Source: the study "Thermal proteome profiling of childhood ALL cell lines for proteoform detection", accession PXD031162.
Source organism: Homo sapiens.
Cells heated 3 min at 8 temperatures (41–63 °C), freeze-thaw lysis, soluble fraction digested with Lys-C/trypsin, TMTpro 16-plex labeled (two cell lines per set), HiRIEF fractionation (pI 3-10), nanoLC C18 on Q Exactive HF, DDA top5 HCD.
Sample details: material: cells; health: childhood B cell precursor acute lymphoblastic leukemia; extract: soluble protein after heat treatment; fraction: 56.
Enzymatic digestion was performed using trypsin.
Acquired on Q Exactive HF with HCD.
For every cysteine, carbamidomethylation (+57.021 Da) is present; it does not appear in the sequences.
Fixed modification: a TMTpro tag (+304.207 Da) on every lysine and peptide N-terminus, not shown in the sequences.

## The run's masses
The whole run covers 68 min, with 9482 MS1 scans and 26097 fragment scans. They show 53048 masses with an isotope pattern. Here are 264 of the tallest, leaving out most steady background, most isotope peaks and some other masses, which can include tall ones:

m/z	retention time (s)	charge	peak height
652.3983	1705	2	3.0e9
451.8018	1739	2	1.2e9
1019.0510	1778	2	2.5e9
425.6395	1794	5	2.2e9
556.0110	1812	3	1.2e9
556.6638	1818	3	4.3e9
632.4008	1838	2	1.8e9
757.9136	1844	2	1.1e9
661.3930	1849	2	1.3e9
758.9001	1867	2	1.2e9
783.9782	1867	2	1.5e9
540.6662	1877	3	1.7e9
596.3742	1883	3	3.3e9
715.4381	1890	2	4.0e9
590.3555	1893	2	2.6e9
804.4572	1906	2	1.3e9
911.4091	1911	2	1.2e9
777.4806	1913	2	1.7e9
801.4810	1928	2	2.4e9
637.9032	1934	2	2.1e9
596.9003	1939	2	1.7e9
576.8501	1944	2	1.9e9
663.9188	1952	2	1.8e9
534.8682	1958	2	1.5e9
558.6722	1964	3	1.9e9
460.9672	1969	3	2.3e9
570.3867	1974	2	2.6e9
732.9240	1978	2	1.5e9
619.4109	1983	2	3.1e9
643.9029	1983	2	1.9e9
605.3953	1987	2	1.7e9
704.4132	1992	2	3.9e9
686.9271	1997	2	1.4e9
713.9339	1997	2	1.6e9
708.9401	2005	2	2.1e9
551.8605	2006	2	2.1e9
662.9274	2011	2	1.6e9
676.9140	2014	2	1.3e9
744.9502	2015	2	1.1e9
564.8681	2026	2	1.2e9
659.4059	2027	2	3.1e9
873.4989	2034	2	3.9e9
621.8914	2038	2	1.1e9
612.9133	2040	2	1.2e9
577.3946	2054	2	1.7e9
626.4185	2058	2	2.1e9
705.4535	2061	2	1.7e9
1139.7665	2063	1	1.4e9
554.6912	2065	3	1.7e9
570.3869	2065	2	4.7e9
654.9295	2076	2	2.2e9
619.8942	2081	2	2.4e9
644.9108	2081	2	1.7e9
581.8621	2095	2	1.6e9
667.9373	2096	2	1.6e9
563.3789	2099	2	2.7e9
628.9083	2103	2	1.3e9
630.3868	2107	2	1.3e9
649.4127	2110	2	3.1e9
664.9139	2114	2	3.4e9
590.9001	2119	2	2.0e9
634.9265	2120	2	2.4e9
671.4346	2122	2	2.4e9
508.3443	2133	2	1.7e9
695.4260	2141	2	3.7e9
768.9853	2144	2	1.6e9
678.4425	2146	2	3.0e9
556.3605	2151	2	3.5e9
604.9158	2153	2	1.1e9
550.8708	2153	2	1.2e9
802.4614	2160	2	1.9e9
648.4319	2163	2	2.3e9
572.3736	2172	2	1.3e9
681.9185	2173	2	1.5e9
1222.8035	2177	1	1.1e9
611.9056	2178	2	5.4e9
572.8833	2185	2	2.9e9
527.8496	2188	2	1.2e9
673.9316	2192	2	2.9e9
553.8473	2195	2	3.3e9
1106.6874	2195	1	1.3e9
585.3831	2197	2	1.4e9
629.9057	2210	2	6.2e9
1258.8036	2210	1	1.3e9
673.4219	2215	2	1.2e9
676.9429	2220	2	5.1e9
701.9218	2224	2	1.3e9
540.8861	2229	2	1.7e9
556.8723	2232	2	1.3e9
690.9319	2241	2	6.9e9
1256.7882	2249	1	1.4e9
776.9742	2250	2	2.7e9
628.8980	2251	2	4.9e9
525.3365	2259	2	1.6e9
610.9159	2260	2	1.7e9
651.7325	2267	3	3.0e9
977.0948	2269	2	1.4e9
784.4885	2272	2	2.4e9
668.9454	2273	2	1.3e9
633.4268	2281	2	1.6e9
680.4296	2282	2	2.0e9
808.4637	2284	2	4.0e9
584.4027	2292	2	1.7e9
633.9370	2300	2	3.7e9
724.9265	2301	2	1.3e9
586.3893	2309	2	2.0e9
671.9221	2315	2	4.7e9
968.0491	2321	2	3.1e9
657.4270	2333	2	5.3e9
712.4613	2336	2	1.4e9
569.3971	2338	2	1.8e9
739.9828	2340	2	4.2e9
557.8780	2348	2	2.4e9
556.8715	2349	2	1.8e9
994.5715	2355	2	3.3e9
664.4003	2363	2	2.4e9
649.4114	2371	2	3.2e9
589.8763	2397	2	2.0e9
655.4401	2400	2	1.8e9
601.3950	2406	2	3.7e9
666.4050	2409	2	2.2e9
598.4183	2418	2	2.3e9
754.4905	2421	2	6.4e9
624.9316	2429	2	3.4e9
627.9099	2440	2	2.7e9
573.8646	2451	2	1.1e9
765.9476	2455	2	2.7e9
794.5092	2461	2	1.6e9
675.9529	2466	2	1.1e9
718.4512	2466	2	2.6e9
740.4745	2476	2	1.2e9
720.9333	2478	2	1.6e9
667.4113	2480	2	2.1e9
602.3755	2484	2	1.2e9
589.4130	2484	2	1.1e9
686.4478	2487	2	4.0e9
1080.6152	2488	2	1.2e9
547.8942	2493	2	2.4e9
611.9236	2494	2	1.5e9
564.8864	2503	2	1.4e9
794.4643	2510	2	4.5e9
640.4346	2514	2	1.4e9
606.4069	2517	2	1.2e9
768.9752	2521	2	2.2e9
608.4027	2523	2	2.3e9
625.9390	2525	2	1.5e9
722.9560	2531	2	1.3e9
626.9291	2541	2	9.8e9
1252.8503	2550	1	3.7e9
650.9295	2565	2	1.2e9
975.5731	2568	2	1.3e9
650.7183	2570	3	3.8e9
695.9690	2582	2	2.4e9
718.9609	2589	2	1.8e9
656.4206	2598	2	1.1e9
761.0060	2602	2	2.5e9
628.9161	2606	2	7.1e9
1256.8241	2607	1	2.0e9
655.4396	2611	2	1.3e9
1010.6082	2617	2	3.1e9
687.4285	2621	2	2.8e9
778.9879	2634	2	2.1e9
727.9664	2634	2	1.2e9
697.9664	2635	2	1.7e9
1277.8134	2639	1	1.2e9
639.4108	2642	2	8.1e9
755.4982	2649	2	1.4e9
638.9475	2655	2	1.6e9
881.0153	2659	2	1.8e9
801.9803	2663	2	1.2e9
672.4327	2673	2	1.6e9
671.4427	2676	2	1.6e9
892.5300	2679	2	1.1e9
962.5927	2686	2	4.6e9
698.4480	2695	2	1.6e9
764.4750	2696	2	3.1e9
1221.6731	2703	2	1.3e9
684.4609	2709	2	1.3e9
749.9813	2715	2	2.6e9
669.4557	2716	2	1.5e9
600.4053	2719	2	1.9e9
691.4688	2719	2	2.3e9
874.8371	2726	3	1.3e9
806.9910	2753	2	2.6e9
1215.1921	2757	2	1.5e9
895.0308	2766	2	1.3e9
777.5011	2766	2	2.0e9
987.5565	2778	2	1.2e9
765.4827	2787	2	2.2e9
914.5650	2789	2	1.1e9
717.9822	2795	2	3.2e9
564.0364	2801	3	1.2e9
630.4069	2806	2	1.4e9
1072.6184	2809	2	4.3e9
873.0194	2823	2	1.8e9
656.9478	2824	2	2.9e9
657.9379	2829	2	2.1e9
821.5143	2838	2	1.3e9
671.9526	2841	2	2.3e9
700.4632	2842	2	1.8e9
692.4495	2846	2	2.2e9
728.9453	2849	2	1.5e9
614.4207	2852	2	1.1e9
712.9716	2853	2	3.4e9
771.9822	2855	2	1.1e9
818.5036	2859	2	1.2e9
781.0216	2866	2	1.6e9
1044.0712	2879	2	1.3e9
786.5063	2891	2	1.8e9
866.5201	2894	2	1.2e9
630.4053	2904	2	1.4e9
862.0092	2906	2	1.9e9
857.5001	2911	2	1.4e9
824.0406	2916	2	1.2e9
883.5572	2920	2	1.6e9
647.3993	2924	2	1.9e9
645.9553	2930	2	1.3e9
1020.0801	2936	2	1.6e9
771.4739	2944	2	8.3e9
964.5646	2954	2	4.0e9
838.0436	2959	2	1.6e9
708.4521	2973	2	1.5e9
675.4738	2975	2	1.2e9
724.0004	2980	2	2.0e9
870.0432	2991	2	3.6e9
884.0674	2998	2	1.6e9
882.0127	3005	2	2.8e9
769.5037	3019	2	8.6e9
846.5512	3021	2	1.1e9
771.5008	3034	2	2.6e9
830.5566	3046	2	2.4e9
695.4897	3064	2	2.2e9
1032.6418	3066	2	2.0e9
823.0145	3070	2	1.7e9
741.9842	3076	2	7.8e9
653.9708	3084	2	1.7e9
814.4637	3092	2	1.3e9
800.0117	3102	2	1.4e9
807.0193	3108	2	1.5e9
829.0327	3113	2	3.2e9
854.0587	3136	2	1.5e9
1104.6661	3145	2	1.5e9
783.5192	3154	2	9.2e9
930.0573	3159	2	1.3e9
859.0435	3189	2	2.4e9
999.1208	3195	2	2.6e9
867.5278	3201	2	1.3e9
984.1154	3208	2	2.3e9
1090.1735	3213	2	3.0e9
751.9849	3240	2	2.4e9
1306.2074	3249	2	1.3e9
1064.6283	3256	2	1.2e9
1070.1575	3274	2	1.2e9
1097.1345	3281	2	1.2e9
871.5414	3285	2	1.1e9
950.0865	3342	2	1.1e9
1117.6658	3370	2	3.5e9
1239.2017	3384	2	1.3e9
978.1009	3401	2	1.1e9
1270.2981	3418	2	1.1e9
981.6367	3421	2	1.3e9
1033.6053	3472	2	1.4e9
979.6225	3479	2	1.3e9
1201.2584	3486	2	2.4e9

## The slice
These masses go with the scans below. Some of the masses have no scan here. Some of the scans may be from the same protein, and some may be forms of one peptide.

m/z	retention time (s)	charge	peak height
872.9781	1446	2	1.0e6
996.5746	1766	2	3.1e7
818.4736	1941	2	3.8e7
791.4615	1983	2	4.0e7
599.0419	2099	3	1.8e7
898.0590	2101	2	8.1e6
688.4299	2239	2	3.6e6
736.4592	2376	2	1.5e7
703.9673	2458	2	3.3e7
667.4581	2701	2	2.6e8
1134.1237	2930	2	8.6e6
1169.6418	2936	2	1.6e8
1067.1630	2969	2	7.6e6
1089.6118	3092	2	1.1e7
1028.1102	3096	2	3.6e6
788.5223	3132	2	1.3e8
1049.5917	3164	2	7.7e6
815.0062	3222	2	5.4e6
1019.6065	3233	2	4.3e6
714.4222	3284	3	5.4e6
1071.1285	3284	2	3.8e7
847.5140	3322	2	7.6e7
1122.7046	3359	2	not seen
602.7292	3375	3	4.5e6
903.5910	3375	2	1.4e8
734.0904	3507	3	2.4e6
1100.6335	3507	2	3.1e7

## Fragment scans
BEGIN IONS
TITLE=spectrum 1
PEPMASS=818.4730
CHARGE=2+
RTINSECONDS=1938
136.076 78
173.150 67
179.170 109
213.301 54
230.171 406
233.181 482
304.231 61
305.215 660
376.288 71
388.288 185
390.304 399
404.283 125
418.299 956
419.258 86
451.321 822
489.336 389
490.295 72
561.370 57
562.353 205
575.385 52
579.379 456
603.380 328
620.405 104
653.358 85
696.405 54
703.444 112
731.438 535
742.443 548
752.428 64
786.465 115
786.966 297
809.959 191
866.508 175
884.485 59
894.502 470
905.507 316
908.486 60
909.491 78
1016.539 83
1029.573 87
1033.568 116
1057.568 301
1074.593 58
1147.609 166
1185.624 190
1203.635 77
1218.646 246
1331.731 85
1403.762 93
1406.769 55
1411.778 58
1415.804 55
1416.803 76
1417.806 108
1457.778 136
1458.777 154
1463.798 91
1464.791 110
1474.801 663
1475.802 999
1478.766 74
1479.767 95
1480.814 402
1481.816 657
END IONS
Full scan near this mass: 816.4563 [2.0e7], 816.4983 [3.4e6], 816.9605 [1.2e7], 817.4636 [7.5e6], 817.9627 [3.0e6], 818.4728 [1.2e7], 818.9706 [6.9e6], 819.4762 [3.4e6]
Annotation: b1 at 418.299, y1 at 451.321, tag ion at 305.215, y3 at 742.443, b4 at 731.438, b5 at 894.502, y2 at 579.379, a1 at 390.304, b2 at 489.336, b3 at 603.380, y4 at 905.507, b6 at 1057.568, y7 at 1218.646, y2-17 at 562.353, prec-17^2+ at 809.959, b7 at 1185.624, a5 at 866.508, y6 at 1147.609, y5 at 1033.568, a4 at 703.444, a6 at 1029.573, y5-17 at 1016.539, imm. Y at 136.076, y2-18 at 561.370, a3 at 575.385
Best match: LANQYYQK (prob. 0.99)

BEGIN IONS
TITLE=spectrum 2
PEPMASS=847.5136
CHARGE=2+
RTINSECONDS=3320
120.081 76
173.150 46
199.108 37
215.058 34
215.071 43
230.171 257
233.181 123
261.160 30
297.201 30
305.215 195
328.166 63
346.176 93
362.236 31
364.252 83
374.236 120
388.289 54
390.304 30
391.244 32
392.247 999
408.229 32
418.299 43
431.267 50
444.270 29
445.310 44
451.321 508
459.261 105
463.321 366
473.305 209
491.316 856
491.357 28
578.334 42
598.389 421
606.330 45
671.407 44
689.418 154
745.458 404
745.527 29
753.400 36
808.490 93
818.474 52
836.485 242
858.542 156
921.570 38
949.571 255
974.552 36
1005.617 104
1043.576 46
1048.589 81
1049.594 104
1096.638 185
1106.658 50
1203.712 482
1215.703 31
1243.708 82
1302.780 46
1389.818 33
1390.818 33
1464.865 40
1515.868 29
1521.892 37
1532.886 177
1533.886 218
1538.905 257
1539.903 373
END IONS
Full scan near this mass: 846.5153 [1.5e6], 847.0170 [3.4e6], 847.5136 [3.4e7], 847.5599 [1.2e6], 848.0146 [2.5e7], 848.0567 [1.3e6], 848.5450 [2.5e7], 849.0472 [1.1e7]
Annotation: b1 at 392.247, b2 at 491.316, y1 at 451.321, y7 at 1203.712, y2 at 598.389, y3 at 745.458, a2 at 463.321, b6 at 949.571, b5 at 836.485, b2-18 at 473.305, tag ion at 305.215, b7 at 1096.638, y4 at 858.542, b4 at 689.418, internal PTFL at 459.261, y5 at 1005.617, internal PTF at 346.176, a5 at 808.490, a1 at 364.252, b8 at 1243.708, imm. F at 120.081, internal PTF-18 at 328.166, b5-18 at 818.474, y6 at 1106.658, y8 at 1302.780, internal PTFLF at 606.330, b4-18 at 671.407, a6 at 921.570, internal PT at 199.108, internal PTFLFF at 753.400, internal FLF at 408.229, internal FL at 261.160
Best match: SVPTFLFFK (prob. 0.99)

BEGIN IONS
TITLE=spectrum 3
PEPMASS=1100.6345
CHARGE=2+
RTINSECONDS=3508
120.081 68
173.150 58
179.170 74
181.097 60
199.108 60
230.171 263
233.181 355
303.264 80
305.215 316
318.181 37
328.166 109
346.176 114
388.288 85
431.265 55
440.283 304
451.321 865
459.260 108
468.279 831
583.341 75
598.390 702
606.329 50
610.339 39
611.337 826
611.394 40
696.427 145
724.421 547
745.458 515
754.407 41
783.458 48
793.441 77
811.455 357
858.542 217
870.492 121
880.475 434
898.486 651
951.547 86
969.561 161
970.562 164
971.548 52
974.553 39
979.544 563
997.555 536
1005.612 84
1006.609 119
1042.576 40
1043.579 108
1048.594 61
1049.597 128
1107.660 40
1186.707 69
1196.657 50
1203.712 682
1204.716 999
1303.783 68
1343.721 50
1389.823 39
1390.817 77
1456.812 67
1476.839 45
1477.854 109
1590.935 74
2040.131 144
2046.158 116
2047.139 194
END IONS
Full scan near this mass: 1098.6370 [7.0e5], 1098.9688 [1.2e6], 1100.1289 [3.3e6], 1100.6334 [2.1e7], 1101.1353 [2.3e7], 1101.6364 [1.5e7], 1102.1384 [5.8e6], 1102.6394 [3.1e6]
Compared with scan 2, this peptide measures about 506.24 Da heavier. The peaks in common include that scan's y1, y2, y3, y4, y5 and y7. Moved by the same mass: that scan's b1 to 898.486 (b5 here), b2 to 997.555 (b6 here).
Annotation: y7 M+1 at 1204.716, y1 at 451.321, b1 at 468.279, b2 at 611.337, y2 at 598.390, y7 at 1203.712, b5 at 898.486, b6-18 at 979.544, b3 at 724.421, b6 at 997.555, y3 at 745.458, b5-18 at 880.475, b4 at 811.455, tag ion at 305.215, a1 at 440.283, y4 at 858.542, a6 M+1 at 970.562, a6 at 969.561, a3 at 696.427, a5 at 870.492, internal PTF at 346.176, internal PTF-18 at 328.166, internal PTFL at 459.260, y5 at 1005.612, b4-18 at 793.441, a2 at 583.341, imm. F at 120.081, internal PT at 199.108, internal PT-18 at 181.097, internal PTFLF at 606.329, a4 at 783.458, y10 at 1476.839, y9 at 1389.823
Best match: YE(+14.02)ISSVPTFLFFK (prob. 0.90)

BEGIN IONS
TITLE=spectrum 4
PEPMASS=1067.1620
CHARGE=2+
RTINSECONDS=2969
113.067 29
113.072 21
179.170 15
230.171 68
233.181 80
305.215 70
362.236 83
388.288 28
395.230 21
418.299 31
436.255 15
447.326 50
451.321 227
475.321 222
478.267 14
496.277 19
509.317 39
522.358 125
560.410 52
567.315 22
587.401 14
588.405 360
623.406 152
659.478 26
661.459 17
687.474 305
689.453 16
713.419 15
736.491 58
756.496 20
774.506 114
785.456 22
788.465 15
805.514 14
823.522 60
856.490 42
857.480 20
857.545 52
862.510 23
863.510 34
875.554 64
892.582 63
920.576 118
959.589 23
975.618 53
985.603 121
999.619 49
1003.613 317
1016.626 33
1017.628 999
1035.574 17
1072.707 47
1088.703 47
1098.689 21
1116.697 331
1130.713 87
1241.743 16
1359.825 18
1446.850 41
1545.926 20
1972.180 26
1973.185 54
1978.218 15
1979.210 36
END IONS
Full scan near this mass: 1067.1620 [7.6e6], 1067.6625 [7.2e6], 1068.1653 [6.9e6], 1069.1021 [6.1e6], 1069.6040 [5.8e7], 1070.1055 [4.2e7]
Annotation: y7 at 1017.628, b3 at 588.405, b8 at 1116.697, b7 at 1003.613, b4 at 687.474, y1 at 451.321, b2 at 475.321, y3 at 623.406, y2 at 522.358, b7-18 at 985.603, y6 at 920.576, b5 at 774.506, y8 at 1130.713, b1 at 362.236, tag ion at 305.215, b6 at 875.554, y5 at 823.522, y4 at 736.491, a7 at 975.618, a3 at 560.410, b6-18 at 857.545, a2 at 447.326, y7-18 at 999.619, a8 at 1088.703, y11 at 1446.850, y7^2+ at 509.317, a4 at 659.478, internal PPSLTA at 567.315, b8-18 at 1098.689, internal LPPS at 395.230, b5-18 at 756.496, y12 at 1545.926, internal PPSLT at 496.277, y10 at 1359.825, y9-17 at 1241.743, internal QLPP at 436.255, y5-18 at 805.514
Best match: GLIVSTQLPPSLTAK (prob. 0.99)

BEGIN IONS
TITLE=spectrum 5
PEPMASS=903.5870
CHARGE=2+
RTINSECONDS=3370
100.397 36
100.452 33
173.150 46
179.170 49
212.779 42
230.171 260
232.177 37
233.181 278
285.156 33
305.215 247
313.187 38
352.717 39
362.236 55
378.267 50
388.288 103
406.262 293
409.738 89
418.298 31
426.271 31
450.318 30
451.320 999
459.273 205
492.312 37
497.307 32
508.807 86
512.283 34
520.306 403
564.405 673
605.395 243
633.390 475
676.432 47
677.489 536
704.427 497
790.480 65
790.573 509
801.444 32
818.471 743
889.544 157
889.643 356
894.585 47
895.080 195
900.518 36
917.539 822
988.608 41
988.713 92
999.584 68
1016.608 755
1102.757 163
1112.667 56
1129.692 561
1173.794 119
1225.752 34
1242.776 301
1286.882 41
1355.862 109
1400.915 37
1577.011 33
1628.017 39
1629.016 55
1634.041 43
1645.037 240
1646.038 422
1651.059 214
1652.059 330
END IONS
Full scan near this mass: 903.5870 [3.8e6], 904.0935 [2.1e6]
Annotation: y1 at 451.320, b6 at 917.539, b7 at 1016.608, b5 at 818.471, y2 at 564.405, b8 at 1129.692, y3 at 677.489, y4 at 790.573, b4 at 704.427, b3 at 633.390, b2 at 520.306, y5 at 889.643, b9 at 1242.776, b1 at 406.262, tag ion at 305.215, a3 at 605.395, prec-17^2+ at 895.080, y7 at 1102.757, a6 at 889.544, y8 at 1173.794, b10 at 1355.862, y6 at 988.713, b7-17 at 999.584, a5 at 790.480, b8-17 at 1112.667, a1 at 378.267, prec-18^2+ at 894.585, a4 at 676.432, a7 at 988.608, y9 at 1286.882, internal NVV at 313.187, a2 at 492.312, y10 at 1400.915, b6-17 at 900.518, b9-17 at 1225.752, internal ANV at 285.156, b5-17 at 801.444, internal NVVL at 426.271
Best match: TNLANVVLLLK (prob. 0.99)

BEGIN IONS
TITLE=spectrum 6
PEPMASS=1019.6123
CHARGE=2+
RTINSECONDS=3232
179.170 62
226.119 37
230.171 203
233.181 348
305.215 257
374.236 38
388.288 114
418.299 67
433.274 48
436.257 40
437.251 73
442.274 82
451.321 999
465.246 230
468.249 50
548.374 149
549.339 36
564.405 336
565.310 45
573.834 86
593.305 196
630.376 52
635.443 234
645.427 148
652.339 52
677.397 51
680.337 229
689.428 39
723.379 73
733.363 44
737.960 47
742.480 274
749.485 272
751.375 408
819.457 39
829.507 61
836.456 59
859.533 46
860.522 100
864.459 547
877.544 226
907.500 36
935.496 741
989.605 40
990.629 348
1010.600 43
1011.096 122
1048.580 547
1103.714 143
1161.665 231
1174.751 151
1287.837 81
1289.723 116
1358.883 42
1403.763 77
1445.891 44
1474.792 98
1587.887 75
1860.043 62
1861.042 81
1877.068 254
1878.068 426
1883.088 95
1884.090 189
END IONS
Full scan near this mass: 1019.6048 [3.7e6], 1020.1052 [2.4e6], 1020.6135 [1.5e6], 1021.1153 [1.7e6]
Annotation: y1 at 451.321, b6 at 935.496, b5 at 864.459, b7 at 1048.580, b4 at 751.375, y6 at 990.629, y2 at 564.405, y4 at 749.485, tag ion at 305.215, y3 at 635.443, b8 at 1161.665, b1 at 465.246, b3 at 680.337, y5 at 877.544, b2 at 593.305, y8 at 1174.751, y7 at 1103.714, prec-17^2+ at 1011.096, b9 at 1289.723, y5-17 at 860.522, b11 at 1474.792, y9 at 1287.837, b10 at 1403.763, b12 at 1587.887, a4 at 723.379, a1 at 437.251, a3 at 652.339, a2 at 565.310, y11 at 1445.891, b4-18 at 733.363, prec-18^2+ at 1010.600, y10 at 1358.883, a6 at 907.500
Best match: CQSALAILQNALK (prob. 0.90)

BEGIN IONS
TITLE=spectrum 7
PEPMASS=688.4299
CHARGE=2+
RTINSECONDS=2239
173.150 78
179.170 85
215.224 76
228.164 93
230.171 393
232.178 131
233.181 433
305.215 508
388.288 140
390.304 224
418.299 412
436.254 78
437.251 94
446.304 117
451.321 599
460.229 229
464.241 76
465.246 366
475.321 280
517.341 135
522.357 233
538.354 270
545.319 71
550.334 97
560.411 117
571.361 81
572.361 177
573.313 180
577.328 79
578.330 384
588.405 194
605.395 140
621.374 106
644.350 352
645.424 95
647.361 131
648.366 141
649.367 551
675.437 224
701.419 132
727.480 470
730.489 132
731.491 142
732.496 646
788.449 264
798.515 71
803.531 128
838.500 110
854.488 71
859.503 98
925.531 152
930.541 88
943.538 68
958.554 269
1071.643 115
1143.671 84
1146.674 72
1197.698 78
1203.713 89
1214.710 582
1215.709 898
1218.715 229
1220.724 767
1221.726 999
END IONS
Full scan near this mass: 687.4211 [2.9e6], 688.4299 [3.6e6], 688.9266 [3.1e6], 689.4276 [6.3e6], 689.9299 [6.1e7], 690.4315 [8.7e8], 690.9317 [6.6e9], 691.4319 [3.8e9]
Annotation: y1 at 451.321, tag ion at 305.215, b1 at 418.299, b2 at 475.321, y2 at 538.354, y6 at 958.554, y4 at 788.449, b4 at 675.437, a1 at 390.304, b3 at 588.405, b6 at 925.531, y3 at 701.419, a3 at 560.411, b5 at 838.500
Best match: LGLSYSK (prob. 0.99)

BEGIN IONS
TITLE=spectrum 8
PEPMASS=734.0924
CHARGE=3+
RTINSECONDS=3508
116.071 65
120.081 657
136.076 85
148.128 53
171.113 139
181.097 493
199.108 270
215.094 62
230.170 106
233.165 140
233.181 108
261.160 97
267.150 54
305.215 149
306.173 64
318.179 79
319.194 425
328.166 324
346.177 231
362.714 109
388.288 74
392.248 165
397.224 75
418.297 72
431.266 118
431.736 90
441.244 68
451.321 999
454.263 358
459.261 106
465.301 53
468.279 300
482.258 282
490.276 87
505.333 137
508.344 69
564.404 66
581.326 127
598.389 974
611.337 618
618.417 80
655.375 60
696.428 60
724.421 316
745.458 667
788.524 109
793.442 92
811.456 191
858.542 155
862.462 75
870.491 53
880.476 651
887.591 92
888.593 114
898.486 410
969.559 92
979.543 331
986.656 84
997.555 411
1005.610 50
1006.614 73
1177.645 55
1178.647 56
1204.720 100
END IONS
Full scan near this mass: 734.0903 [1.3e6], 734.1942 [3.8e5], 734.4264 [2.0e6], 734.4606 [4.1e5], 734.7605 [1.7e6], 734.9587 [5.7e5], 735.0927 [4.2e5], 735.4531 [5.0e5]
Same neutral mass as scan 3, in a different charge state and at about the same time. The peaks in common include that scan's b4, b5, b6, y1, y2, y3, y4 and y5.
Annotation: y1 at 451.321, y2 at 598.389, y3 at 745.458, imm. F at 120.081, b5-18 at 880.476, b2 at 611.337, internal PT-18 at 181.097, b6 at 997.555, b5 at 898.486, b6-18 at 979.543, internal PTF-18 at 328.166, b3 at 724.421, b1 at 468.279, internal PT at 199.108, internal PTF at 346.177, b4 at 811.456, y4 at 858.542, tag ion at 305.215, internal FL-28 at 233.165, internal PT-28 at 171.113, internal PTFL at 459.261, internal FL at 261.160, b4-18 at 793.442, a6 at 969.559, imm. Y at 136.076, a3 at 696.428, b8-18 M+1 at 1178.647, b8-18 at 1177.645, a5 at 870.491, y5 at 1005.610
Best match: YE(+14.02)ISSVPTFLFFK (prob. 0.90)

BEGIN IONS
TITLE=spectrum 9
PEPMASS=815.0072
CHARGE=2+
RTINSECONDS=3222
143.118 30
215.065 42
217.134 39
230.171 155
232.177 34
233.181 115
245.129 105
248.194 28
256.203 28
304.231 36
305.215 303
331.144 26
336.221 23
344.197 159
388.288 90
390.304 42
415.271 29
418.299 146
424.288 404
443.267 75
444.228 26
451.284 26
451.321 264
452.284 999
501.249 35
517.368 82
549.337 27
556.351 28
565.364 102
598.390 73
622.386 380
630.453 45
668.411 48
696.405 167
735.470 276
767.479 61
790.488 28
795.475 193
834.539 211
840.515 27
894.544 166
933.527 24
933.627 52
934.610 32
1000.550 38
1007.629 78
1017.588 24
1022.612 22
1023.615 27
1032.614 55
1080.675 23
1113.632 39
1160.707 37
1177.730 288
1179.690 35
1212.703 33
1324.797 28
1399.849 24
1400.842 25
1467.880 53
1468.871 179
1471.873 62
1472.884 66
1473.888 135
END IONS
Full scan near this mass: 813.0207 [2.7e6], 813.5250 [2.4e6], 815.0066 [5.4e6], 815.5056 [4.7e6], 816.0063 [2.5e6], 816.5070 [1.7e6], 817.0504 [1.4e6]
Annotation: b1 at 452.284, a1 at 424.288, y3 at 622.386, tag ion at 305.215, y8 at 1177.730, y4 at 735.470, y1 at 451.321, y5 at 834.539, b4 at 795.475, b3 at 696.405, b5 at 894.544, internal PFV at 344.197, internal PF at 245.129, y2 at 565.364, b6 at 1007.629, internal PFVV at 443.267, a4 at 767.479, a3 at 668.411, internal PF-28 at 217.134, y8-17 at 1160.707, internal PFVVL at 556.351, b2 at 549.337, y7 at 1080.675
Best match: FPFVVLGNK (prob. 0.99)

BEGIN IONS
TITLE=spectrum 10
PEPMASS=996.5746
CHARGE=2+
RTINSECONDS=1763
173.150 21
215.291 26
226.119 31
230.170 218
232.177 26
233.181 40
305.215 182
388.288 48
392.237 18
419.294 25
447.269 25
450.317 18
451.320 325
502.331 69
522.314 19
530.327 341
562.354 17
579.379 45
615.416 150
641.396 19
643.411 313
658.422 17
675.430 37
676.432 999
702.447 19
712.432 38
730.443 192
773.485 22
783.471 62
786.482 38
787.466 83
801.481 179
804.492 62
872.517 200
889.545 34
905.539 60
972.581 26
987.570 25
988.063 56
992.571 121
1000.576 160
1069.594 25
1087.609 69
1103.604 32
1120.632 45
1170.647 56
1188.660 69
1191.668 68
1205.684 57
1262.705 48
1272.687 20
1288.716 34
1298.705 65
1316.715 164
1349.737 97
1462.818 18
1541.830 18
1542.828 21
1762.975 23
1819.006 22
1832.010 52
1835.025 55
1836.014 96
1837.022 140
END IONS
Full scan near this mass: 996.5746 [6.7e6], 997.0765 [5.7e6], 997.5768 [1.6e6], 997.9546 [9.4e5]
Annotation: y3 at 676.432, b2 at 530.327, y1 at 451.320, b3 at 643.411, b6 at 872.517, b4 at 730.443, tag ion at 305.215, b5 at 801.481, b10 at 1316.715, b7 at 1000.576, a3 at 615.416, y6 at 992.571, y10 at 1349.737, y4-17 at 787.466, a2 at 502.331, b8 at 1087.609, b9 at 1188.660, y8 at 1191.668, b10-18 at 1298.705, b5-18 at 783.471, y4 at 804.492, y5 at 905.539, b9-18 at 1170.647, prec-17^2+ at 988.063, y9 at 1262.705, y2 at 579.379, y7 at 1120.632, b4-18 at 712.432, y4-18 at 786.482, a10 at 1288.716, y7-17 at 1103.604, internal QP at 226.119, a7 at 972.581, prec-18^2+ at 987.570, b8-18 at 1069.594, a5 at 773.485, b12 M+1 at 1542.828, a4 at 702.447, b12 at 1541.830, y11 at 1462.818, y3-18 at 658.422, y2-17 at 562.354
Best match: PQISAAQSTQPQK (prob. 0.99)

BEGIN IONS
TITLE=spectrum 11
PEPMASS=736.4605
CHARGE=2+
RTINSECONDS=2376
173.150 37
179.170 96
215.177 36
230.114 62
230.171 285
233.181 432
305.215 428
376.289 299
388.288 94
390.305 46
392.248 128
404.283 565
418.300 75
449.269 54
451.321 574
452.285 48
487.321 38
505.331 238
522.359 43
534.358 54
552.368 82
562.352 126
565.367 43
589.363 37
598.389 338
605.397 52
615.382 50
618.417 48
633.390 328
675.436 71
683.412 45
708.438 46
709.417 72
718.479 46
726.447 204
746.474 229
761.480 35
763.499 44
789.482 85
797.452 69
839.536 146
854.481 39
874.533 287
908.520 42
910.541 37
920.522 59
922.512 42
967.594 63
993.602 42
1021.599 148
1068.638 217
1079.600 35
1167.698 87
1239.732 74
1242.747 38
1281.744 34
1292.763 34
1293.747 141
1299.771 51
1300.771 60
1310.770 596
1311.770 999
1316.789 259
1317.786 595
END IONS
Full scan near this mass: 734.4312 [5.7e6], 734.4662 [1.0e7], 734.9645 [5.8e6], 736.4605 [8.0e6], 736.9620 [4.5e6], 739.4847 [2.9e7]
Annotation: y1 at 451.321, b1 at 404.283, tag ion at 305.215, y2 at 598.389, b3 at 633.390, a1 at 376.289, b5 at 874.533, b2 at 505.331, b4 at 746.474, y6 at 1068.638, y3 at 726.447, b6 at 1021.599, y4 at 839.536, y3-17 at 709.417, y5 at 967.594, a3 at 605.397, b3-18 at 615.382, y3-18 at 708.438, a4 at 718.479, a6 at 993.602, b2-18 at 487.321
Best match: VTQLQFK (prob. 0.99)

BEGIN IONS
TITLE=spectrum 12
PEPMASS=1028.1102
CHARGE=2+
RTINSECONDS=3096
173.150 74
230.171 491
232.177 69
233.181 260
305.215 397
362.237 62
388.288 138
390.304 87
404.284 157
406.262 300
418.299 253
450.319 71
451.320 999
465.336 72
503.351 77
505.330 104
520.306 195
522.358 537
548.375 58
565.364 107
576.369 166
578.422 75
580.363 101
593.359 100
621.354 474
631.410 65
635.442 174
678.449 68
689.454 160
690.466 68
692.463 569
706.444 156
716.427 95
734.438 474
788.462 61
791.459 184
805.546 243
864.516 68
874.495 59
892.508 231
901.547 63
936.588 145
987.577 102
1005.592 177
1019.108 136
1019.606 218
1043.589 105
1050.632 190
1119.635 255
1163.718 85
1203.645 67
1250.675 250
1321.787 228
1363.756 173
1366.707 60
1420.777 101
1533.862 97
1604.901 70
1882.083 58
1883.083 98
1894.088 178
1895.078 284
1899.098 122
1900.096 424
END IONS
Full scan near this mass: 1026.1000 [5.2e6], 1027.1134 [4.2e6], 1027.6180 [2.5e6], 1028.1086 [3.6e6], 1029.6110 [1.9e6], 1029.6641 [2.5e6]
Annotation: y1 at 451.320, y4 at 692.463, y2 at 522.358, b3 at 621.354, b4 at 734.438, tag ion at 305.215, b1 at 406.262, b8 at 1119.635, b9 at 1250.675, y5 at 805.546, b6 at 892.508, y10 at 1321.787, prec-17^2+ at 1019.606, b2 at 520.306, y7 at 1050.632, b5 at 791.459, b7 at 1005.592, y3 at 635.442, b10 at 1363.756, a4 at 706.444, y6 at 936.588, prec-18^2+ at 1019.108, y2-17 at 505.330, b7-18 at 987.577, b11 at 1420.777, a3 at 593.359, b12 at 1533.862, b4-18 at 716.427, y8 at 1163.718, b13 at 1604.901, a6 at 864.516, b6-18 at 874.495
Best match: TNTIGTLNMLGLAK (prob. 0.99)

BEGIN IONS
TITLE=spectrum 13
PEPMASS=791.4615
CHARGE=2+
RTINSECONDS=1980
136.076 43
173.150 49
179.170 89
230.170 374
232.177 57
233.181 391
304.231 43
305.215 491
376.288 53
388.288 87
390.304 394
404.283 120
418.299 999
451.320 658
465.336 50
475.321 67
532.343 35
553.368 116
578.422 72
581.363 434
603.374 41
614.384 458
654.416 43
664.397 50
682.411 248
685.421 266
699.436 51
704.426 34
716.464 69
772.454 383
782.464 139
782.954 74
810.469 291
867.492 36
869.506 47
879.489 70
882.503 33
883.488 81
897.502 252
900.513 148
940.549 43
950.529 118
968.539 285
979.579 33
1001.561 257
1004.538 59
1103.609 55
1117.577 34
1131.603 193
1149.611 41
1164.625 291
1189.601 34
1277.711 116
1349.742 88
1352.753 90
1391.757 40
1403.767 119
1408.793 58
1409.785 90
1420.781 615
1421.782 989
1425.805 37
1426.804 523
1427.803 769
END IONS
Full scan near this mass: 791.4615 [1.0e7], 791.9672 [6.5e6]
Annotation: b1 at 418.299, y1 at 451.320, tag ion at 305.215, y2 at 614.384, b2 at 581.363, a1 at 390.304, y4 at 772.454, y7 at 1164.625, b4 at 810.469, b6 at 968.539, y3 at 685.421, y6 at 1001.561, b5 at 897.502, b3 at 682.411, b7 at 1131.603, y5 at 900.513, b6-18 at 950.529, a2 at 553.368, y5-17 at 883.488, prec-17^2+ at 782.954, b5-18 at 879.489, a7 at 1103.609, b3-18 at 664.397, a5 at 869.506, a6 at 940.549, a3 at 654.416, imm. Y at 136.076, y5-18 at 882.503
Best match: LYTQSAYK (prob. 0.99)

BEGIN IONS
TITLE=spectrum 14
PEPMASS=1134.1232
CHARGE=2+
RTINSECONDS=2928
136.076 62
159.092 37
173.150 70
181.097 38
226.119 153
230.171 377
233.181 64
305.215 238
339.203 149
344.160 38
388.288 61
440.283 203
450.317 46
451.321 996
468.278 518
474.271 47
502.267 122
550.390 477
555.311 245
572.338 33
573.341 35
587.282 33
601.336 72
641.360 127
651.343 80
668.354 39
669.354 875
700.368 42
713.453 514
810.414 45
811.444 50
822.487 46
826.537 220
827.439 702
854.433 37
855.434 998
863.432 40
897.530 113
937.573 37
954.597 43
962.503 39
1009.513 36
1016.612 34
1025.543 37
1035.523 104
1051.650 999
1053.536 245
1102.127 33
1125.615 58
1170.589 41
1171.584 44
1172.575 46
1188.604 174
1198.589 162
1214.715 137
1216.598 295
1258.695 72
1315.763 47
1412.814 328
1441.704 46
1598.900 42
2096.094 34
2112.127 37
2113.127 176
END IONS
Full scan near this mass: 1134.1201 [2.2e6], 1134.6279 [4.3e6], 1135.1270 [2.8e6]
Annotation: y6 at 1051.650, b4 at 855.434, y1 at 451.321, b3 at 669.354, a4 at 827.439, b1 at 468.278, y3 at 713.453, y2 at 550.390, y9 at 1412.814, b7 at 1216.598, b6 at 1053.536, b2 at 555.311, tag ion at 305.215, y4 at 826.537, a1 at 440.283, a7 at 1188.604, b7-18 at 1198.589, internal PQ at 226.119, internal PQL at 339.203, y7 at 1214.715, a3 at 641.360, internal YPQL at 502.267, b6-18 at 1035.523, b3-18 at 651.343, internal PQLYV at 601.336, imm. Y at 136.076, prec-17^2+ at 1125.615, y8 at 1315.763, b9 at 1441.704, y5 at 954.597, internal PTYPQL at 700.368, y10 at 1598.900, imm. W at 159.092, y5-17 at 937.573, a6 at 1025.543, internal PTYPQ at 587.282
Best match: YSNWPTYPQLYVK (prob. 0.99)

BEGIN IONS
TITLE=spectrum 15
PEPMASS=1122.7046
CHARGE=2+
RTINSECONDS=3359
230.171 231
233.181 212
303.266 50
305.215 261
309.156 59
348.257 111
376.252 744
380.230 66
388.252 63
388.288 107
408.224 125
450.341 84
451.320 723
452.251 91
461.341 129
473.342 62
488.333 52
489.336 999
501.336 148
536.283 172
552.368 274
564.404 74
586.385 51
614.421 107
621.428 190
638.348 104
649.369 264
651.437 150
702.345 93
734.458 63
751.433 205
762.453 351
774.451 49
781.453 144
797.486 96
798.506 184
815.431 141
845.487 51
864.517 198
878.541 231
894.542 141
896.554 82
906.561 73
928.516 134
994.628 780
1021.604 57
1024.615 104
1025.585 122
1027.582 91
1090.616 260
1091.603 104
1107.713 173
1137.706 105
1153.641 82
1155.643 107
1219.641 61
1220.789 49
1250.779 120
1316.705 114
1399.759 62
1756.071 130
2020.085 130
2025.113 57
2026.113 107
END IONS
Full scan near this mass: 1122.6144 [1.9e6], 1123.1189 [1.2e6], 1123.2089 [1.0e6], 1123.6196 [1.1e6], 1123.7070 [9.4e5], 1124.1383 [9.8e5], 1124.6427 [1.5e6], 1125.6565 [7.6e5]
Annotation: b2 at 489.336, y6 at 994.628, b1 at 376.252, y1 at 451.320, y2 at 552.368, internal PPNVQI at 649.369, tag ion at 305.215, y13^2+ at 878.541, y4 at 798.506, y7 at 1107.713, internal PPNVQ at 536.283, y3 at 651.437, y13 at 1756.071, a2 at 461.341, internal PPNV at 408.224, b9 at 1250.779, a1 at 348.257, b8 at 1137.706, b7 at 1024.615, b5 at 797.486, b6 at 896.554, internal PPN at 309.156, b3 at 586.385, y8 at 1220.789
Best match: ALPPNVQIIPVFVTK (prob. 0.99)

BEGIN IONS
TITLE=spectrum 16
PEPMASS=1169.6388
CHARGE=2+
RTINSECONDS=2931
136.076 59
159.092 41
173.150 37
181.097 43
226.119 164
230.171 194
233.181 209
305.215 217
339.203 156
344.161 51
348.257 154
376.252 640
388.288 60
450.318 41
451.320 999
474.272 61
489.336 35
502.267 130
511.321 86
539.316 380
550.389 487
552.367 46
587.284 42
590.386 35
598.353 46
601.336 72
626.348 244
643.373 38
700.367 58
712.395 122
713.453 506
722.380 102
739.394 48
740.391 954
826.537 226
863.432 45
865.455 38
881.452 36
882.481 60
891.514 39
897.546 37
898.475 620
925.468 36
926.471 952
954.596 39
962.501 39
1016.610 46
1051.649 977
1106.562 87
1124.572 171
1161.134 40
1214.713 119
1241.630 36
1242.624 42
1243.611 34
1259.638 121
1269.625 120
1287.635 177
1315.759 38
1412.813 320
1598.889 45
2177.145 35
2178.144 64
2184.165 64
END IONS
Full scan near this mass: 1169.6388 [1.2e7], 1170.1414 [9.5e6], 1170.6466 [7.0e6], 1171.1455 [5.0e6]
Against scan 14, the neutral mass is about 71.03 Da heavier. Shared peaks include that scan's y3, y4, y5, y6, y7, y8, y9 and y10. Shifted by that mass: that scan's b1 to 539.316 (b2 here), b2 to 626.348 (b3 here), b3 to 740.391 (b4 here), b4 to 926.471 (b5 here), b6 to 1124.572 (b7 here).
Annotation: y1 at 451.320, y6 at 1051.649, b4 at 740.391, b5 at 926.471, b1 at 376.252, a5 at 898.475, y3 at 713.453, y2 at 550.389, b2 at 539.316, y9 at 1412.813, b3 at 626.348, y4 at 826.537, tag ion at 305.215, b8 at 1287.635, b7 at 1124.572, internal PQ at 226.119, internal PQL at 339.203, a1 at 348.257, internal YPQL at 502.267, a4 at 712.395, a8 at 1259.638, b8-18 at 1269.625, y7 at 1214.713, b4-18 at 722.380, b7-18 at 1106.562, a2 at 511.321, internal PQLYV at 601.336, imm. Y at 136.076, internal PTYPQL at 700.367, a3 at 598.353, y10 at 1598.889, internal PTYPQ at 587.284, imm. W at 159.092, prec-17^2+ at 1161.134, y5 at 954.596, y8 at 1315.759
Best match: AYSNWPTYPQLYVK (prob. 0.99)

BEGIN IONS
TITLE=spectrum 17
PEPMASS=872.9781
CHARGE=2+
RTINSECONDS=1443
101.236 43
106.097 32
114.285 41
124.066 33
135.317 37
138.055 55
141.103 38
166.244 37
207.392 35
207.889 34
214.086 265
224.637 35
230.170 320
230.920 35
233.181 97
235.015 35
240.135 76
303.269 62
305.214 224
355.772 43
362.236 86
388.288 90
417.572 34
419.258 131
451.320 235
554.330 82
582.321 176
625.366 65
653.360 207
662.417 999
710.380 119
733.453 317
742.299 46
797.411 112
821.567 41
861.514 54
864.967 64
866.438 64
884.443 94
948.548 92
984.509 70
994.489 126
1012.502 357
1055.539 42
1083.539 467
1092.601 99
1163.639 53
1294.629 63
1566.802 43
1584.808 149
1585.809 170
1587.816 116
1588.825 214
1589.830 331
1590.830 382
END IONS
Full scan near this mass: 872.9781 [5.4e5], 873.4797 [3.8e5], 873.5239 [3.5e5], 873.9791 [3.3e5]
Annotation: y3 at 662.417, b9 at 1083.539, b8 at 1012.502, y4 at 733.453, y1 at 451.320, tag ion at 305.214, b4 at 653.360, b3 at 582.321, b2 at 419.258, b8-18 at 994.489, b5 at 710.380, b6 at 797.411, y8 at 1092.601, b7 at 884.443, y6 at 948.548, b1 at 362.236, a3 at 554.330, a8 at 984.509, a4 at 625.366, b7-18 at 866.438, b11 at 1294.629, y5 at 861.514, y9 at 1163.639, a9 at 1055.539
Best match: GGYAGSSQAPNK (prob. 0.99)

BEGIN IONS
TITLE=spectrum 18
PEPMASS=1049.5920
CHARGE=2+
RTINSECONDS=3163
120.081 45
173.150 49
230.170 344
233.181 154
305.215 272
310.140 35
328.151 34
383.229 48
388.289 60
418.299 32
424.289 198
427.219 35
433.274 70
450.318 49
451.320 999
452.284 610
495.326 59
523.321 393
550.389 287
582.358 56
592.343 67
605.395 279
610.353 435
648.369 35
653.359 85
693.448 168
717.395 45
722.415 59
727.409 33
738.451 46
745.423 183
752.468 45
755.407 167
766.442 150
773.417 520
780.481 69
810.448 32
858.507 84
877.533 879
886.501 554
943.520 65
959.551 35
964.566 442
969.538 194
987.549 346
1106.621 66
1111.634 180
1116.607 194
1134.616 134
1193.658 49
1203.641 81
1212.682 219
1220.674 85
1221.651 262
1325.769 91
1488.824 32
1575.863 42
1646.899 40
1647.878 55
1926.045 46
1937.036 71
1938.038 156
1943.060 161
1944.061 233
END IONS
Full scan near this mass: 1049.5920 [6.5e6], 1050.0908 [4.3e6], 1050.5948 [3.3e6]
Annotation: y1 at 451.320, y5 at 877.533, b1 at 452.284, b5 at 886.501, b4 at 773.417, y6 at 964.566, b3 at 610.353, b2 at 523.321, b6 at 987.549, y2 at 550.389, tag ion at 305.215, b8 at 1221.651, y8 at 1212.682, a1 at 424.289, b6-18 at 969.538, b7-18 at 1116.607, a4 at 745.423, y7 at 1111.634, y3 at 693.448, b4-18 at 755.407, b7 at 1134.616, y9 at 1325.769, a5 at 858.507, b8-18 at 1203.641, y4 at 780.481, b3-18 at 592.343, a7 at 1106.621, a2 at 495.326, a3 at 582.358, a8 at 1193.658, imm. F at 120.081, y11 at 1575.863, y12 at 1646.899, a6 at 959.551, internal PSE(+14.02)V at 427.219, internal PSE(+14.02)-18 at 310.140, internal PSE(+14.02) at 328.151, y10 at 1488.824
Best match: FASYLTFSPSE(+14.02)VK (prob. 0.90)

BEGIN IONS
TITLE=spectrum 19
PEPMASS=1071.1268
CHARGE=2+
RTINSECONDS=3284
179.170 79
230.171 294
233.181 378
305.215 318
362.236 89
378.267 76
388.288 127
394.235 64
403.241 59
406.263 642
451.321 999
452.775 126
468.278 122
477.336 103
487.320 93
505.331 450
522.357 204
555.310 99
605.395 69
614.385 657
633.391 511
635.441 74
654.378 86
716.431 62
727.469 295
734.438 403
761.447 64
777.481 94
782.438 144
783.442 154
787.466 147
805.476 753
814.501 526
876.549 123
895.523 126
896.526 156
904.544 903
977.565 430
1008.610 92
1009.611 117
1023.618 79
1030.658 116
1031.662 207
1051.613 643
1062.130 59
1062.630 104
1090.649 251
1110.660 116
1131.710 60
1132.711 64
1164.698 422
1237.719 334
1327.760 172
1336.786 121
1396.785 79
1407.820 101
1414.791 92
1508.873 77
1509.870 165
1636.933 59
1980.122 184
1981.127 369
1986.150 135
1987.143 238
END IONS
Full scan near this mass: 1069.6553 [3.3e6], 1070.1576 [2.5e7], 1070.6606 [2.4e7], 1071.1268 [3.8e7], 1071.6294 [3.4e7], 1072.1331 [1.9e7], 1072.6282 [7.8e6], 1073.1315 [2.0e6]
Annotation: y1 at 451.321, b6 at 904.544, b5 at 805.476, y2 at 614.385, b7 at 1051.613, b1 at 406.263, y4 at 814.501, b3 at 633.391, b2 at 505.331, y5 at 977.565, b8 at 1164.698, b4 at 734.438, y7 at 1237.719, tag ion at 305.215, y3 at 727.469, y6 at 1090.649, b9 at 1327.760, b11-18 at 1509.870, b5-18 at 787.466, a6 at 876.549, y8 at 1336.786, prec-18^2+ M+1 at 1062.630, a2 at 477.336, y9 at 1407.820, a5 at 777.481, b2-18 at 487.320, b10 at 1414.791, a7 at 1023.618, b10-18 at 1396.785, y10 at 1508.873, a1 at 378.267, a3 at 605.395, b4-18 at 716.431, prec-18^2+ at 1062.130, y11 at 1636.933
Best match: TVQTAVFLYSLYK (prob. 0.99)
Further peaks fit a co-eluting peptide: YSVQLLTPANLLAK, charge 2, m/z 1070.16; its peaks: y2 at 522.357, b2 at 555.310, y3 at 635.441, b3 at 654.378, b4 at 782.438, b5 at 895.523, b6 at 1008.610, y7 at 1030.658, y8 at 1131.710

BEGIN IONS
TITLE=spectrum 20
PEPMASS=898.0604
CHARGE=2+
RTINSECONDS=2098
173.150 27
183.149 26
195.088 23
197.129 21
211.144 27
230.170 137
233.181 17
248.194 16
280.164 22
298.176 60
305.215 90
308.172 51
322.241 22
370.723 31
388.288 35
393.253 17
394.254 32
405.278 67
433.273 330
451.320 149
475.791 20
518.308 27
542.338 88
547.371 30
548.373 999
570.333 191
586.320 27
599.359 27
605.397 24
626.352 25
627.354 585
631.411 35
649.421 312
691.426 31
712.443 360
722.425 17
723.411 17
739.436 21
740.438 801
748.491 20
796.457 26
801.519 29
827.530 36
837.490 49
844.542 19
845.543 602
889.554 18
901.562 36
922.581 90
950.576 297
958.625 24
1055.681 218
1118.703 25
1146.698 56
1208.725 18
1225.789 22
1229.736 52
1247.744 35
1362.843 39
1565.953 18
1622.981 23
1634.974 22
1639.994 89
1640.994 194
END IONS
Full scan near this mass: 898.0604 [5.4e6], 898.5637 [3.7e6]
Annotation: y2 at 548.373, b4 at 740.438, y5 at 845.543, b3 at 627.354, a4 at 712.443, b1 at 433.273, y3 at 649.421, b6 at 950.576, y7 at 1055.681, b2 at 570.333, y1 at 451.320, a6 at 922.581, tag ion at 305.215, a2 at 542.338, a1 at 405.278, internal PVT at 298.176, b8 at 1146.698, b9-18 at 1229.736, internal HGI at 308.172, b5 at 837.490, y10 at 1362.843, y5-18 at 827.530, b9 at 1247.744, y3-18 at 631.411, a3 at 599.359, internal IP at 211.144, internal IP-28 at 183.149, a8 at 1118.703, y6 at 958.625, internal HG at 195.088, internal PVT-18 at 280.164, y9 at 1225.789, internal PV at 197.129, b6^2+ at 475.791, y4 at 748.491, b4-17 at 723.411, b4-18 at 722.425
Best match: QHGIPIPVTPK (prob. 0.99)

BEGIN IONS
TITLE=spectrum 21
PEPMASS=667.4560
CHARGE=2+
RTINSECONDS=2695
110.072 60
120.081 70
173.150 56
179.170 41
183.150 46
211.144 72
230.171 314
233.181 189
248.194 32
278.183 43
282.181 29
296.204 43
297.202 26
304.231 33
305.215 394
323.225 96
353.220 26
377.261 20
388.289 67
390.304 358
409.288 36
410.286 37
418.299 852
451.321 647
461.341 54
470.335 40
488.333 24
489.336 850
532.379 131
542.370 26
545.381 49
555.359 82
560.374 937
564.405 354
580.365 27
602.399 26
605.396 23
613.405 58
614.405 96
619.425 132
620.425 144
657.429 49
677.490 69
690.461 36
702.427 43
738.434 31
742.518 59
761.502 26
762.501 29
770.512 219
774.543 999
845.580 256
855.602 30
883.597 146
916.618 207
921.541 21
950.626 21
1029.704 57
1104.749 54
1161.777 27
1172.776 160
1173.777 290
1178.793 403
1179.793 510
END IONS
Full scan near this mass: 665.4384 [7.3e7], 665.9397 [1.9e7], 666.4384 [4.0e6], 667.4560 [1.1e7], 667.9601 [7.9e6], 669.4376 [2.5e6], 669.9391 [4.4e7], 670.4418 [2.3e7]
Annotation: y4 at 774.543, b3 at 560.374, b1 at 418.299, b2 at 489.336, y1 at 451.321, tag ion at 305.215, a1 at 390.304, y2 at 564.405, y5 at 845.580, b5 at 770.512, y6 at 916.618, b6 at 883.597, a3 at 532.379, internal PL at 211.144, y3 at 677.490, a5 at 742.518, a2 at 461.341, b4 at 657.429, internal PL-28 at 183.150, a6 at 855.602, internal APL at 282.181, internal AAPL at 353.220
Best match: LAAPLLK (prob. 0.99)

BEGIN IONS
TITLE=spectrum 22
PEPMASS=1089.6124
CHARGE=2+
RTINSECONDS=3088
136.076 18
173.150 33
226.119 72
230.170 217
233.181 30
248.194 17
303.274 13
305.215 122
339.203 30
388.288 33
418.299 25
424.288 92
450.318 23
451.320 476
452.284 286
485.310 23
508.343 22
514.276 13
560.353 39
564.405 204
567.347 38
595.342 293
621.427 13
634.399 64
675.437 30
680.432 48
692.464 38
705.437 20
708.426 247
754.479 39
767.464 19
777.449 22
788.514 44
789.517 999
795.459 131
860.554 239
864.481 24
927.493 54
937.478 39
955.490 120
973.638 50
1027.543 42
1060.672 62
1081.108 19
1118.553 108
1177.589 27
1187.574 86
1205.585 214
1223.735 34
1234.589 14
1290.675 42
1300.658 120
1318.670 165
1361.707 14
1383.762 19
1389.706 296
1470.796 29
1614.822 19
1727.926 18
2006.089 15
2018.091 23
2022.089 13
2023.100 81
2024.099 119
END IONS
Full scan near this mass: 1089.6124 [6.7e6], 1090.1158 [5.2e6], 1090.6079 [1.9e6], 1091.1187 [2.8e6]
Annotation: y4 at 789.517, y1 at 451.320, b9 at 1389.706, b2 at 595.342, b1 at 452.284, b3 at 708.426, y5 at 860.554, b7 at 1205.585, y2 at 564.405, b8 at 1318.670, b4 at 795.459, tag ion at 305.215, b5 at 955.490, b8-18 at 1300.658, b6 at 1118.553, a1 at 424.288, b7-18 at 1187.574, internal PQ at 226.119, y7 at 1060.672, a5 at 927.493, y6 at 973.638, a3 at 680.432, a8 at 1290.675, b5-18 at 937.478, a2 at 567.347, y3 at 692.464, y8 at 1223.735, y3-17 at 675.437, internal PQI at 339.203, y10 at 1470.796, a7 at 1177.589, b4-18 at 777.449, prec-17^2+ at 1081.108, b11 at 1614.822, a4 at 767.464, y9 at 1383.762, imm. Y at 136.076, a9 at 1361.707
Best match: FE(+14.02)LSCYSLAPQIK (prob. 0.90)

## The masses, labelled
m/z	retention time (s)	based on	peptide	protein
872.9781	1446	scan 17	GGYAGSSQAPNK	UBAP2
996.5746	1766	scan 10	PQISAAQSTQPQK	UBAP2
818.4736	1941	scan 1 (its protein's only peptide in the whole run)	LANQYYQK	EEF2K (rests on one peptide)
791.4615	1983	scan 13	LYTQSAYK	DHX38
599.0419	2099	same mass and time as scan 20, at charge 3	QHGIPIPVTPK	ASS1
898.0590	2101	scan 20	QHGIPIPVTPK	ASS1
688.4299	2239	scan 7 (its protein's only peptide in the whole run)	LGLSYSK	HPS6 (rests on one peptide)
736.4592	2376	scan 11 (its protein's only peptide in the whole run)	VTQLQFK	RILPL2 (rests on one peptide)
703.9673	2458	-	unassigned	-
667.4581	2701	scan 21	LAAPLLK	ALDH18A1
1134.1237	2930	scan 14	YSNWPTYPQLYVK	GLRX3
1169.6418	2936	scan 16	AYSNWPTYPQLYVK	GLRX3
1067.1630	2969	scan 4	GLIVSTQLPPSLTAK	HPS4
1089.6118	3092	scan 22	FE(+14.02)LSCYSLAPQIK	ASS1
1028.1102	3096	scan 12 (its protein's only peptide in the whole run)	TNTIGTLNMLGLAK	UXS1 (rests on one peptide)
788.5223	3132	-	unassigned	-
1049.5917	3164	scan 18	FASYLTFSPSE(+14.02)VK	ALDH18A1
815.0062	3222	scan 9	FPFVVLGNK	RAB7A (or a close relative)
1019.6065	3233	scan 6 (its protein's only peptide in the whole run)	CQSALAILQNALK	ZFC3H1 (rests on one peptide)
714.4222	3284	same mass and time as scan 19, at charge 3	TVQTAVFLYSLYK	CHD4
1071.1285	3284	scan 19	TVQTAVFLYSLYK	CHD4
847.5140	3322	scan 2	SVPTFLFFK	GLRX3
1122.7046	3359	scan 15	ALPPNVQIIPVFVTK	HPS4
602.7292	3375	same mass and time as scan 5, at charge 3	TNLANVVLLLK	DHX38
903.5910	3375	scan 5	TNLANVVLLLK	DHX38
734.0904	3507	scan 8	YE(+14.02)ISSVPTFLFFK	GLRX3
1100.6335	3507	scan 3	YE(+14.02)ISSVPTFLFFK	GLRX3

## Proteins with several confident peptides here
- Scans 2, 3, 8, 14 and 16: 4 peptides of Glutaredoxin-3 (GLRX3, O76003). These scans cover residues 80-92 and 295-308 of its 335 residues.
- Scans 4 and 15: 2 peptides of BLOC-3 complex member HPS4 (HPS4, Q9NQG7). These scans cover residues 198-212 and 238-252 of its 708 residues.
- Scans 5 and 13: 2 peptides of Pre-mRNA-splicing factor ATP-dependent RNA helicase PRP16 (DHX38, Q92620). These scans cover residues 868-875 and 889-899 of its 1227 residues.
- Scans 10 and 17: 2 peptides of Ubiquitin-associated protein 2 (UBAP2, Q5T6F2). These scans cover residues 17-29 and 982-993 of its 1119 residues.
- Scans 18 and 21: 2 peptides of Delta-1-pyrroline-5-carboxylate synthase (ALDH18A1, P54886). These scans cover residues 418-424 and 650-662 of its 795 residues.
- Scans 20 and 22: 2 peptides of Argininosuccinate synthase (ASS1, P00966). These scans cover residues 128-140 and 166-176 of its 412 residues.